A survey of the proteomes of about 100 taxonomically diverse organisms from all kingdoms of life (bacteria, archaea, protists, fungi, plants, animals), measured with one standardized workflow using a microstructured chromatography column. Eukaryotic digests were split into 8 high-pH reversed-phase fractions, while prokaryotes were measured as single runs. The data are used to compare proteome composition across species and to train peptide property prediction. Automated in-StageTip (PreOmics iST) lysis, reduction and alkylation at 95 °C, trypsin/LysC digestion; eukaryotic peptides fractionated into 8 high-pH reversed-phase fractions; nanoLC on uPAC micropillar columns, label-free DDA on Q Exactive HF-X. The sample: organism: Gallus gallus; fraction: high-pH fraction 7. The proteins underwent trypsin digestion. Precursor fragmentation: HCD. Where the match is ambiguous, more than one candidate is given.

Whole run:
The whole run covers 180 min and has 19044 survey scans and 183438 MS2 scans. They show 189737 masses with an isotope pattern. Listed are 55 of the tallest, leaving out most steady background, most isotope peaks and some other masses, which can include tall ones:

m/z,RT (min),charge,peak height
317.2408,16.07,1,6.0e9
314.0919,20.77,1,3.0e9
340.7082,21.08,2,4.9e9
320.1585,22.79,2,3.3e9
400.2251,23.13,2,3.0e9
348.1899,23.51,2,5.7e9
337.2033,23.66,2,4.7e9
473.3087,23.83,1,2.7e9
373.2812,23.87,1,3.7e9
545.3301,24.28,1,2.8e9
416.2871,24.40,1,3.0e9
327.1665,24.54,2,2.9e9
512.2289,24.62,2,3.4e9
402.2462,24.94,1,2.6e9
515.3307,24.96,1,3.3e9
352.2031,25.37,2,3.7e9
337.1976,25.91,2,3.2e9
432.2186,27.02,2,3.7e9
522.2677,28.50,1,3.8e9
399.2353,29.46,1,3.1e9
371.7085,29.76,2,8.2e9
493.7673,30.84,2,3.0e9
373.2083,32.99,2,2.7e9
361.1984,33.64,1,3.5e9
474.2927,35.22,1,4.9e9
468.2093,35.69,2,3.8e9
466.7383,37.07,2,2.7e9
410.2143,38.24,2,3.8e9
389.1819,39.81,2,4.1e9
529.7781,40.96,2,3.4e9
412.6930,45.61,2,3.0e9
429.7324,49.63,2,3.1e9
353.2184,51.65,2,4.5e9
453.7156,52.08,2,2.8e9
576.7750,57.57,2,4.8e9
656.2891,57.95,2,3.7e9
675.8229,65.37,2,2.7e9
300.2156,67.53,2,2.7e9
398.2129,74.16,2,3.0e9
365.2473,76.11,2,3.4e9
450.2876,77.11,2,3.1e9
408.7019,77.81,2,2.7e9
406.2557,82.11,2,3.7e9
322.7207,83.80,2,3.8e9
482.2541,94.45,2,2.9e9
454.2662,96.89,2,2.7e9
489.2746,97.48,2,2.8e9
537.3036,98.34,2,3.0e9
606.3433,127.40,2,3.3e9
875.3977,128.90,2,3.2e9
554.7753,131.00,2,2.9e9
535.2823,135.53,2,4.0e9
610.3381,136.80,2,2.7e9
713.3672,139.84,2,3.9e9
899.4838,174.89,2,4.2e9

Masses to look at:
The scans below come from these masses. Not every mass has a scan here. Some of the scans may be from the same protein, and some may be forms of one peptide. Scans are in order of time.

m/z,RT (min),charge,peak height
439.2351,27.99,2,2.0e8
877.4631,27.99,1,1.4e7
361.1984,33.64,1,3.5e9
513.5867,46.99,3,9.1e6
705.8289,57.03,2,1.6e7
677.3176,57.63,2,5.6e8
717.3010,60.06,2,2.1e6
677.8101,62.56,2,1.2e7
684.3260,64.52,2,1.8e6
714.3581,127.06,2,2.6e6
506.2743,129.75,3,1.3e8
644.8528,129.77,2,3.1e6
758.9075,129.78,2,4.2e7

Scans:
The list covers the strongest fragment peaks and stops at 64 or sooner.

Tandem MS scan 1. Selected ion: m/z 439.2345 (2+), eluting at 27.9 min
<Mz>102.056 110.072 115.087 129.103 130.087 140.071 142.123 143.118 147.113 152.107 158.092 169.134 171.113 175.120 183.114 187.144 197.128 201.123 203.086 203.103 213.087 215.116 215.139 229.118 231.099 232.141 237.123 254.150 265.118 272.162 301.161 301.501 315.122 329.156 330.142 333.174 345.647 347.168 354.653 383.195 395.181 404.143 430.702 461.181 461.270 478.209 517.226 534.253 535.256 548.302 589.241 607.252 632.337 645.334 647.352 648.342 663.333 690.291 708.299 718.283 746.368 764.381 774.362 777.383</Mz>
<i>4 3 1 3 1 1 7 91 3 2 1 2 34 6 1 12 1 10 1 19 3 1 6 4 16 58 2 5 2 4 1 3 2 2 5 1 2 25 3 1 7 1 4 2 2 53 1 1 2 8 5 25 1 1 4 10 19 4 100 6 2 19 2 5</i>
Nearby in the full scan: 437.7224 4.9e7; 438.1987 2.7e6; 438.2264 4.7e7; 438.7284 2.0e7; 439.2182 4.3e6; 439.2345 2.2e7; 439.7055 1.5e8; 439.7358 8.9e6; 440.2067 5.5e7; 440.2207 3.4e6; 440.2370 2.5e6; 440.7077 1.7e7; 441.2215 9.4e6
Interpreted peaks: y1 +K = 147.11 | y4 +SNI = 461.27 | y5 +S = 548.30 | y6 +D = 663.33 | y7 +T = 764.38 | b2 +LT = 215.14 | y1-H2O = 129.10 | y1-NH3 = 130.09 | y7-H2O = 746.37 | b2-H2O = 197.13 | a2 = 187.14
Rank 1: LTDSSNIK
Certainty: 0.90

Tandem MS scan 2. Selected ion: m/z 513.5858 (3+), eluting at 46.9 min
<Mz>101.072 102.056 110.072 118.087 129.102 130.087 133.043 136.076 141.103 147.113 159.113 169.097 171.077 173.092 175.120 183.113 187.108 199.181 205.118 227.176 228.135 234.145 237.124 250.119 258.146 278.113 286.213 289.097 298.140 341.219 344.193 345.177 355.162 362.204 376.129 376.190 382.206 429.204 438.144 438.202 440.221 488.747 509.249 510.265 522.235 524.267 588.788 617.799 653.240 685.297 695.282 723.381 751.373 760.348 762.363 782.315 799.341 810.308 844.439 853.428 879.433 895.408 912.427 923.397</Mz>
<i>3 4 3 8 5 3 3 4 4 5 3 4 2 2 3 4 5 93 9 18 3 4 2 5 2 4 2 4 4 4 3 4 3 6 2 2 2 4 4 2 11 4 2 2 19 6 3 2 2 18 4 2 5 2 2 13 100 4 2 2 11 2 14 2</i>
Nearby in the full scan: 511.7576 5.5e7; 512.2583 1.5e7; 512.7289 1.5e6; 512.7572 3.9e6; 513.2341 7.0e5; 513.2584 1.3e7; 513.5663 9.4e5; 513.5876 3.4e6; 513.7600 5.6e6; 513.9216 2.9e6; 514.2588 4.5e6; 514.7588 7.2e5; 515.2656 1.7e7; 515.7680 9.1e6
Interpreted peaks: y1 +V = 118.09 | y2 +S = 205.12 | b2 +KE = 258.15 | b4 +GH(+57.02) = 509.25 | b6 +LE = 751.37 | b6++ = 376.19 | b7 +Q = 879.43 | b7++ = 440.22 | b8++ +P = 488.75 | b9++ +A = 524.27 | b10++ +E = 588.79 | y2-H2O = 187.11 | y4-H2O = 345.18 | b3-NH3 = 298.14 | a6 = 723.38 | imm(Q) = 101.07 | imm(E) = 102.06 | imm(H) = 110.07
Rank 1: KEGH(+57.02)LEQPAEGTSV
Certainty: 0.55
Close rivals: K(+57.02)EGHLEQPAEGTSV 0.05
The site of the modification is ambiguous.

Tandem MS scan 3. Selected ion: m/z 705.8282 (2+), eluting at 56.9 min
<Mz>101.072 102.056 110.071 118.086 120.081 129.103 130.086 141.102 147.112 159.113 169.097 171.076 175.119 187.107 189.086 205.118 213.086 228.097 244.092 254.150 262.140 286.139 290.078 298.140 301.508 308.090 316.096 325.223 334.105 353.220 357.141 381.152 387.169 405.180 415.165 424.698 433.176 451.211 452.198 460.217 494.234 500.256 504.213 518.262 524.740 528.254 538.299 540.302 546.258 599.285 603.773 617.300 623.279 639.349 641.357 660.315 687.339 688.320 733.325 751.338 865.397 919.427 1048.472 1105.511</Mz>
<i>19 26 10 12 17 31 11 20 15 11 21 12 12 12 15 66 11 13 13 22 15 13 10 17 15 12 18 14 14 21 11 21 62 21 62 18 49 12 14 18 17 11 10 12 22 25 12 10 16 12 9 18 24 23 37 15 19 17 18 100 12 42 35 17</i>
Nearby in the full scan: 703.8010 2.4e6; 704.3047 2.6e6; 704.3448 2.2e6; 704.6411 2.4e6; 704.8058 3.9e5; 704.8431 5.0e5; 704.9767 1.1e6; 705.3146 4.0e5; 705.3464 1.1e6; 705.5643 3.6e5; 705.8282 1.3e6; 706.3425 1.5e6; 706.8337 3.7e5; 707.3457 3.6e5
Interpreted peaks: y1 +V = 118.09 | y2 +S = 205.12 | y7 = 660.32 | b2 +(+57.02)-EG = 244.09 | b3 +H = 381.15 | b4 +L = 494.23 | b5 +E = 623.28 | b6 +Q = 751.34 | b7++ +P = 424.70 | b8 +A = 919.43 | b8++ = 460.22 | b9 +E = 1048.47 | b9++ = 524.74 | b11++ +GT = 603.77 | y2-H2O = 187.11 | b6-H2O = 733.33 | b8-H2O++ = 451.21 | internal-PAE = 298.14 | imm(Q) = 101.07 | imm(E) = 102.06 | imm(H) = 110.07
Rank 1: (+57.02)-EGHLEQPAEGTSV
Certainty: 0.40
Close rivals: EGH(+57.02)LEQPAEGTSV 0.25; E(+57.02)GHLEQPAEGTSV 0.10
The site of the modification is ambiguous.

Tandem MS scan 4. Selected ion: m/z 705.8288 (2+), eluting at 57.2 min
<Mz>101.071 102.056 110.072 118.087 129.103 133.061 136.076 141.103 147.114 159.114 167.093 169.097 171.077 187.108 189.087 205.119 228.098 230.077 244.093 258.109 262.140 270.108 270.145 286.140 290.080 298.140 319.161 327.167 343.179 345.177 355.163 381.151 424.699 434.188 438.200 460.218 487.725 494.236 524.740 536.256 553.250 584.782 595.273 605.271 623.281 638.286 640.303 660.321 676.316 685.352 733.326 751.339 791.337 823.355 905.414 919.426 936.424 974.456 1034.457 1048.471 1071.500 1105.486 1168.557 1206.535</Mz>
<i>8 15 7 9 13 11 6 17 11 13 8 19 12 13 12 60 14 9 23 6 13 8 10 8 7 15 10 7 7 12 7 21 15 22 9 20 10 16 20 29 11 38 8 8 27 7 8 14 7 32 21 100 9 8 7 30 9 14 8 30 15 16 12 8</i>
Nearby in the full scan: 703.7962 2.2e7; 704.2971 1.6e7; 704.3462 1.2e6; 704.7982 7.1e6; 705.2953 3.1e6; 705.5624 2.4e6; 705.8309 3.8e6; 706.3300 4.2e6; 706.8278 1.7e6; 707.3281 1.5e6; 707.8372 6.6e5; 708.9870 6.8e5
Interpreted peaks: y1 +V = 118.09 | y2 +S = 205.12 | y7 = 660.32 | b3 +EGH(+57.02) = 381.15 | b4 +L = 494.24 | b5 +E = 623.28 | b6 +Q = 751.34 | b7++ +P = 424.70 | b8 +A = 919.43 | b8++ = 460.22 | b9 +E = 1048.47 | b9++ = 524.74 | b10 +G = 1105.49 | b10++ = 553.25 | b11 +T = 1206.54 | y2-H2O = 187.11 | y4-H2O = 345.18 | b5-H2O = 605.27 | b6-H2O = 733.33 | b12-H2O++ = 638.29 | a1 = 102.06 | internal-PA-CO = 141.10 | internal-PA = 169.10 | internal-TS-H2O = 171.08 | internal-TS = 189.09 | internal-EQ = 258.11 | internal-PAE = 298.14 | internal-EQP = 355.16 | imm(Q) = 101.07 | imm(H) = 110.07
Rank 1: EGH(+57.02)LEQPAEGTSV
Certainty: 0.30
Close rivals: (+57.02)-EGHLEQPAEGTSV 0.25; E(+57.02)GHLEQPAEGTSV 0.15
The site of the modification is ambiguous.

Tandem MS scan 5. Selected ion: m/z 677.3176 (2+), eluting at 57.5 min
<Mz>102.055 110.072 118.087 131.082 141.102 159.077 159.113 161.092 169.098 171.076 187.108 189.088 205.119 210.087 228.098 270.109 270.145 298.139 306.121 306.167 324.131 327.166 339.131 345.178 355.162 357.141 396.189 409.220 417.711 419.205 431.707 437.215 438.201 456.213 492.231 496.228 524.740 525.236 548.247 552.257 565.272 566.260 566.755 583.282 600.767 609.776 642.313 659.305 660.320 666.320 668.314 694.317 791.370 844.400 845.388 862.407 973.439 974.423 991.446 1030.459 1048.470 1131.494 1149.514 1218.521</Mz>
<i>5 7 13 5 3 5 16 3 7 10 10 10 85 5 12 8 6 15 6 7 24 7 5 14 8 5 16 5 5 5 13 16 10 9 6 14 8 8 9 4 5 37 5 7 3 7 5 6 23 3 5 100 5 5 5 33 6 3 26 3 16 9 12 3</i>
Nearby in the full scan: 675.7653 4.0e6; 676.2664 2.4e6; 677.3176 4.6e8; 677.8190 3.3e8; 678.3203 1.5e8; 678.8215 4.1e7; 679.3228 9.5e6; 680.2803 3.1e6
Interpreted peaks: y1 +V = 118.09 | y2 +S = 205.12 | y3 +T = 306.17 | y5 +EG = 492.23 | y7 +PA = 660.32 | b3 +EGH = 324.13 | b4 +L = 437.22 | b5 +E = 566.26 | b6 +Q = 694.32 | b7 +P = 791.37 | b7++ = 396.19 | b8 +A = 862.41 | b8++ = 431.71 | b9 +E = 991.45 | b9++ = 496.23 | b10 +G = 1048.47 | b10++ = 524.74 | b11 +T = 1149.51 | y2-H2O = 187.11 | y4-H2O = 345.18 | y7-H2O = 642.31 | b3-H2O = 306.12 | b4-H2O = 419.21 | b5-H2O = 548.25 | b8-H2O = 844.40 | b8-NH3 = 845.39 | b9-H2O = 973.44 | b9-NH3 = 974.42 | b10-H2O = 1030.46 | b11-NH3++ = 566.76 | b12-H2O++ = 609.78 | a1 = 102.06 | a2 = 159.08 | a4 = 409.22 | a6 = 666.32 | parent-H2O++ = 668.31 | internal-PA-CO = 141.10 | internal-TS-CO = 161.09 | internal-PA = 169.10 | internal-TS-H2O = 171.08 | internal-TS = 189.09 | internal-PAE = 298.14 | internal-EQP = 355.16 | internal-PAEGT = 456.21 | imm(H) = 110.07 | b10++ M+1 = 525.24
Rank 1: EGHLEQPAEGTSV
Certainty: 0.99

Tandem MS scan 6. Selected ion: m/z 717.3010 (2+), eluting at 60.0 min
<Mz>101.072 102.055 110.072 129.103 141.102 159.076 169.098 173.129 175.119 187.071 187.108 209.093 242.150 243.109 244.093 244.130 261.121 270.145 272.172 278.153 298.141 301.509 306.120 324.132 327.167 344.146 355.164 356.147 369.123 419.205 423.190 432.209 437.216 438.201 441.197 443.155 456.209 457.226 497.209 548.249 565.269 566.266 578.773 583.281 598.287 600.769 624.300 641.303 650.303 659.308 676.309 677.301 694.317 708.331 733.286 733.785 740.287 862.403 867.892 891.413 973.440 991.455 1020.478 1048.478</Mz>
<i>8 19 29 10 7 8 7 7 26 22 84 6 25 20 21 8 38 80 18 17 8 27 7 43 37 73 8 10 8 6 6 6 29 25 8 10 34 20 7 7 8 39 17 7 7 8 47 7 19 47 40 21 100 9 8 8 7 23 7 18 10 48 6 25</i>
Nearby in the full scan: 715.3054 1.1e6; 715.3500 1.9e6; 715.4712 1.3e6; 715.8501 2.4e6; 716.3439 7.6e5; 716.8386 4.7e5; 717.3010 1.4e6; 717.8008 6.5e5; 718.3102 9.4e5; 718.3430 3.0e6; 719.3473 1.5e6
Compared with scan 5, the neutral mass is about 79.97 Da heavier. Shared peaks include that scan's b3, b4, b5, b6, b8, b9 and b10. Shifted by that mass: that scan's y7 to 740.29.
Interpreted peaks: y4 = 443.16 | y7 +PAE = 740.29 | b2 +EG = 187.07 | b3 +H = 324.13 | b4 +L = 437.22 | b5 +E = 566.27 | b6 +Q = 694.32 | b8 +PA = 862.40 | b9 +E = 991.46 | b10 +G = 1048.48 | y2-H3PO4 = 187.11 | b3-H2O = 306.12 | b4-H2O = 419.21 | b5-H2O = 548.25 | b6-H2O = 676.31 | b6-NH3 = 677.30 | b8-NH3++ = 423.19 | b9-H2O = 973.44 | a1 = 102.06 | a2 = 159.08 | a10 = 1020.48 | internal-PA-CO = 141.10 | internal-PA = 169.10 | internal-PAE = 298.14 | internal-EQP = 355.16 | internal-PAEGT = 456.21 | imm(Q) = 101.07 | imm(H) = 110.07
Rank 1: EGHLEQPAEGTS(+79.97)V
Certainty: 0.90
Close rivals: EGHLEQPAEGT(+79.97)SV 0.05
The site of the modification is ambiguous.

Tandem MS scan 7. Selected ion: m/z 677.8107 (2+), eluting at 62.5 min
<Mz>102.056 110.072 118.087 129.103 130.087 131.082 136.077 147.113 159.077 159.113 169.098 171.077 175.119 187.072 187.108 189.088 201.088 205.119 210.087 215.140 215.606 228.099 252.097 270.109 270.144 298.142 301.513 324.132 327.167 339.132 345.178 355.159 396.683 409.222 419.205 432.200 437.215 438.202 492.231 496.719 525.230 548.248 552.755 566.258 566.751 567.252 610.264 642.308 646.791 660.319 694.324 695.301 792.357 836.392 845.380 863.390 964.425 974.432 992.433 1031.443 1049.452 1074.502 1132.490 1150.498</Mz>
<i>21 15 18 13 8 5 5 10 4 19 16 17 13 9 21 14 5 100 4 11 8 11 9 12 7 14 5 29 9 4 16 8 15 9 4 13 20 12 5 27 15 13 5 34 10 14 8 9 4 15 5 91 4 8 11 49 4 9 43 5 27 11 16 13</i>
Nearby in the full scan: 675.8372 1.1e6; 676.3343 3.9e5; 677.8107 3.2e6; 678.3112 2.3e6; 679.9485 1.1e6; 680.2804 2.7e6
Compared with scan 5, the neutral mass is about 0.99 Da heavier. Recurring here: that scan's b3, b4, b5, y1, y2, y5 and y7. Shifted by that mass, divided by the ion's charge: scan 5's b6 to 695.30, b7 to 792.36, b7++ to 396.68, b8 to 863.39, b8++ to 432.20.
Interpreted peaks: y1 +V = 118.09 | y2 +S = 205.12 | y5 +EGT = 492.23 | y7 +PA = 660.32 | b2 +EG = 187.07 | b3 +H = 324.13 | b4 +L = 437.22 | b5 +E = 566.26 | b6 +Q(+0.98) = 695.30 | b7 +P = 792.36 | b7++ = 396.68 | b8 +A = 863.39 | b8++ = 432.20 | b9 +E = 992.43 | b9++ = 496.72 | b10 +G = 1049.45 | b10++ = 525.23 | b11 +T = 1150.50 | y2-H2O = 187.11 | y4-H2O = 345.18 | y7-H2O = 642.31 | b4-H2O = 419.21 | b5-H2O = 548.25 | b8-H2O = 845.38 | b9-H2O = 974.43 | b10-H2O = 1031.44 | b11-H2O = 1132.49 | b11-H2O++ = 566.75 | b12-H2O++ = 610.26 | a1 = 102.06 | a2 = 159.08 | a4 = 409.22 | internal-PA = 169.10 | internal-TS-H2O = 171.08 | internal-TS = 189.09 | internal-AE = 201.09 | internal-Q(+0.98)PA = 298.14 | internal-PAEG = 355.16 | imm(H) = 110.07 | b11-H2O++ M+1 = 567.25
Rank 1: EGHLEQ(+0.98)PAEGTSV
Certainty: 0.99

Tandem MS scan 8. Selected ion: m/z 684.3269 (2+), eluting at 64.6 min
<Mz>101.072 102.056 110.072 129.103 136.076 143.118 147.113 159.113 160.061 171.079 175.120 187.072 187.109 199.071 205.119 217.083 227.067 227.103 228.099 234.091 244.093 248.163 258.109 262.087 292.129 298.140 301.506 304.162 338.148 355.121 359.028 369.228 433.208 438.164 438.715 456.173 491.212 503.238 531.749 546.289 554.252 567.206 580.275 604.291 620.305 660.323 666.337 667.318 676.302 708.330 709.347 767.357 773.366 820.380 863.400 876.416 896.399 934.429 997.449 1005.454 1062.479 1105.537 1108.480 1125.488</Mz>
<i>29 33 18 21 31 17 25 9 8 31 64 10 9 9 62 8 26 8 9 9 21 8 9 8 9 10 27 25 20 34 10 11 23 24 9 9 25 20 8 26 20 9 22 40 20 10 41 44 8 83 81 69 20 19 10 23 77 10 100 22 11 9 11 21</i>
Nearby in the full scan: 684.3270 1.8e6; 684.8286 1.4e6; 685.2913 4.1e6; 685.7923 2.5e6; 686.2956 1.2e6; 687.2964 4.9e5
Relative to scan 5, the neutral mass is about 14.02 Da heavier. Recurring here: that scan's y2 and y7. Shifted by that mass, divided by the ion's charge: that scan's b3 to 338.15, b5 to 580.28, b6 to 708.33, b8 to 876.42, b8++ to 438.72.
Interpreted peaks: y2 +SV = 205.12 | y7 = 660.32 | b3 +E(+14.02)GH = 338.15 | b5 +LE = 580.28 | b6 +Q = 708.33 | b8 +PA = 876.42 | b8++ = 438.72 | b9 +E = 1005.45 | b9++ = 503.24 | b10 +G = 1062.48 | b10++ = 531.75 | y2-H2O = 187.11 | y12-NH3++ = 604.29 | internal-AEG = 258.11 | internal-PAE = 298.14 | imm(Q) = 101.07 | imm(E) = 102.06 | imm(H) = 110.07
Rank 1: E(+14.02)GHLEQPAEGTSV
Certainty: 0.75
Close rivals: EGHLE(+14.02)QPAEGTSV 0.05
The site of the modification is ambiguous.

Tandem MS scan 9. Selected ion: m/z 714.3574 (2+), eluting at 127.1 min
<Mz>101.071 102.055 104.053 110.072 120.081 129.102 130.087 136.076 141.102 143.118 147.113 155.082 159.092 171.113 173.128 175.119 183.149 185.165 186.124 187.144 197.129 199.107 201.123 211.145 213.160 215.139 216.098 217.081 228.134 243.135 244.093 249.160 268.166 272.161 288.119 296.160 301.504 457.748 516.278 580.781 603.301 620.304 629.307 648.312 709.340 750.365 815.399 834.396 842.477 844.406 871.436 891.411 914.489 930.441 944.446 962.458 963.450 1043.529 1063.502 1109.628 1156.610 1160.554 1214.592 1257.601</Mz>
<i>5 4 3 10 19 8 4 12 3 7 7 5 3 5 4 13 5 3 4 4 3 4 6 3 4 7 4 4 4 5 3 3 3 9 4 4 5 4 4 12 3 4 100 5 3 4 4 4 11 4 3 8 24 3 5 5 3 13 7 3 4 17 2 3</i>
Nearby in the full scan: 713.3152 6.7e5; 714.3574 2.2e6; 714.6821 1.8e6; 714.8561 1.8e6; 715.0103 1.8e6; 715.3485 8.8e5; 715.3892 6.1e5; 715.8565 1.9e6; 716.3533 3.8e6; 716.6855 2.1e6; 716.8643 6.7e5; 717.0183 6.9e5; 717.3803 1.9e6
Interpreted peaks: y1 +R = 175.12 | y6 = 648.31 | y7 +W = 834.40 | y8 +G = 891.41 | y9 +A = 962.46 | y10 +T = 1063.50 | y11 +P = 1160.55 | y11++ = 580.78 | y12 +P = 1257.60 | y12++ = 629.31 | b2 +GL = 171.11 | b3 +P = 268.17 | y9-H2O = 944.45 | y12-H2O++ = 620.30 | a2 = 143.12 | internal-LP-CO = 183.15 | internal-PT = 199.11 | internal-LP = 211.15 | internal-PPT = 296.16 | imm(M) = 104.05 | imm(W) = 159.09
Rank 1: GLPPTAGWGMGIDR
Certainty: 0.99

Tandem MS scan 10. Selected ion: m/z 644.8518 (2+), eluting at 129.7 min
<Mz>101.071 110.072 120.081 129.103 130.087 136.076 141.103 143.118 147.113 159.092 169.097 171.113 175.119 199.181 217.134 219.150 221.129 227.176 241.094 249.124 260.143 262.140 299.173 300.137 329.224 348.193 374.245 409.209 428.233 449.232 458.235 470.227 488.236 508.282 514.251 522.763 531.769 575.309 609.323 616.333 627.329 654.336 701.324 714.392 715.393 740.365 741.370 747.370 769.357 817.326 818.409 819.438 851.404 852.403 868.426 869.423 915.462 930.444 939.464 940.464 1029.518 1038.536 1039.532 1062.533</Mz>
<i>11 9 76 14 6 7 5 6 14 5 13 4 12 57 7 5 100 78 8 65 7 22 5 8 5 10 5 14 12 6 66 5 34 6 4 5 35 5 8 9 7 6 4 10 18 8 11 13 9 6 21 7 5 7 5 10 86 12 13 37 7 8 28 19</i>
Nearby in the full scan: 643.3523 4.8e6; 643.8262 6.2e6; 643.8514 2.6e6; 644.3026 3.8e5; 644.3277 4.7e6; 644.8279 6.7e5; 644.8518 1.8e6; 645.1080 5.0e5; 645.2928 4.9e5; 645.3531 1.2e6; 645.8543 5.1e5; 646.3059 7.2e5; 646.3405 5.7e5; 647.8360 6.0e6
Interpreted peaks: y1 +K = 147.11 | y2 +D = 262.14 | y4 +PE = 488.24 | y5 +K = 616.33 | y6 +M = 747.37 | y7 +A = 818.41 | y8 +P = 915.46 | y8++ = 458.24 | y9 +F = 1062.53 | y9++ = 531.77 | b2 +LL = 227.18 | b3 +F = 374.25 | y1-H2O = 129.10 | y1-NH3 = 130.09 | y4-H2O = 470.23 | y8-H2O++ = 449.23 | y9-H2O++ = 522.76 | a2 = 199.18 | internal-PA-CO = 141.10 | internal-PA = 169.10 | internal-MK = 260.14 | internal-PAM = 300.14 | internal-PAMK = 428.23 | imm(F) = 120.08
Rank 1: LLFPAMKPEDK
Certainty: 0.99

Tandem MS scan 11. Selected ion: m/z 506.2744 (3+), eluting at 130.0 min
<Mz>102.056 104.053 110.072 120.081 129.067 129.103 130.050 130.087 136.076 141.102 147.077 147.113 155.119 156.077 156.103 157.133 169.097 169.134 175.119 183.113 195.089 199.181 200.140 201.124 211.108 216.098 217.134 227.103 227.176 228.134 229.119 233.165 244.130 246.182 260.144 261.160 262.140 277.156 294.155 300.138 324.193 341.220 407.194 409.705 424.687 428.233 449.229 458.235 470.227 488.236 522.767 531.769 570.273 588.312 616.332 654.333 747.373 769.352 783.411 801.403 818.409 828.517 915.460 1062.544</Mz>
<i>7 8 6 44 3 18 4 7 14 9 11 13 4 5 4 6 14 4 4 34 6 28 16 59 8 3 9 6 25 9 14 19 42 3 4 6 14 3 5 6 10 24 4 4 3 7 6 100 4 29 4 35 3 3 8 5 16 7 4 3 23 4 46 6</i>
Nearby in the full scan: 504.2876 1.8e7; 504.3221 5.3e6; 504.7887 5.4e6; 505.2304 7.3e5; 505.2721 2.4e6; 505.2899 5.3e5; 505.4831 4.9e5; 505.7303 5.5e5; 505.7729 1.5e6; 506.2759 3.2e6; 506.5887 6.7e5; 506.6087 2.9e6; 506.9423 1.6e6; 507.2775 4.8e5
Relative to scan 10, this peptide measures about 228.11 Da heavier. The two peak together, so the shorter may have broken off the longer in the ion source. Recurring here: that scan's y2, y4, y5, y6, y7, y8, y8++ and y9++.
Interpreted peaks: y1 +K = 147.11 | y2 +D = 262.14 | y4 +PE = 488.24 | y5 +K = 616.33 | y6 +M = 747.37 | y7 +A = 818.41 | y7++ = 409.71 | y8 +P = 915.46 | y8++ = 458.24 | y9++ +F = 531.77 | y10++ +L = 588.31 | b2 +EV = 229.12 | y1-H2O = 129.10 | y1-NH3 = 130.09 | y2-H2O = 244.13 | y4-H2O = 470.23 | y8-H2O++ = 449.23 | y9-H2O++ = 522.77 | b2-H2O = 211.11 | b3-H2O = 324.19 | a1 = 102.06 | a2 = 201.12 | internal-PA-CO = 141.10 | internal-PA = 169.10 | internal-LL-CO = 199.18 | internal-PE = 227.10 | internal-LL = 227.18 | internal-LF-CO = 233.17 | internal-MK = 260.14 | internal-LF = 261.16 | internal-PAM = 300.14 | internal-PAMK = 428.23 | internal-PAMKPE = 654.33 | imm(M) = 104.05 | imm(F) = 120.08
Rank 1: EVLLFPAMKPEDK
Certainty: 0.99

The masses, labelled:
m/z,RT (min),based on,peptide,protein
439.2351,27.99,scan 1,LTDSSNIK,CHST4
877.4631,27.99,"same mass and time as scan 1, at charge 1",LTDSSNIK,CHST4
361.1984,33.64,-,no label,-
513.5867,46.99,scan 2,KEGH(+57.02)LEQPAEGTSV (uncertain),"CHST4, if the peptide is right"
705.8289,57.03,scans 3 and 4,(+57.02)-EGHLEQPAEGTSV (only a guess),"CHST4, if the peptide is right"
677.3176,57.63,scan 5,EGHLEQPAEGTSV,CHST4
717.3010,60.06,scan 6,EGHLEQPAEGTS(+79.97)V (site uncertain),CHST4
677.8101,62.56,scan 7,EGHLEQ(+0.98)PAEGTSV,CHST4
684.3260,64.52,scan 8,E(+14.02)GHLEQPAEGTSV (uncertain),"CHST4, if the peptide is right"
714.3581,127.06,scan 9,GLPPTAGWGMGIDR,CHST4
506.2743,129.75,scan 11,EVLLFPAMKPEDK,CHST4
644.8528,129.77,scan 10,LLFPAMKPEDK,CHST4
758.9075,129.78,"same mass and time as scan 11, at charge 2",EVLLFPAMKPEDK,CHST4

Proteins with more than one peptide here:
- Scans 1, 5, 6, 7, 9, 10 and 11: 5 peptides of Lysine--tRNA ligase (CHST4, A0A8V0Y121). These scans cover residues 625-638, 643-663 and 666-678 of its 678 residues. Scans 2, 3, 4 and 8 may belong here too.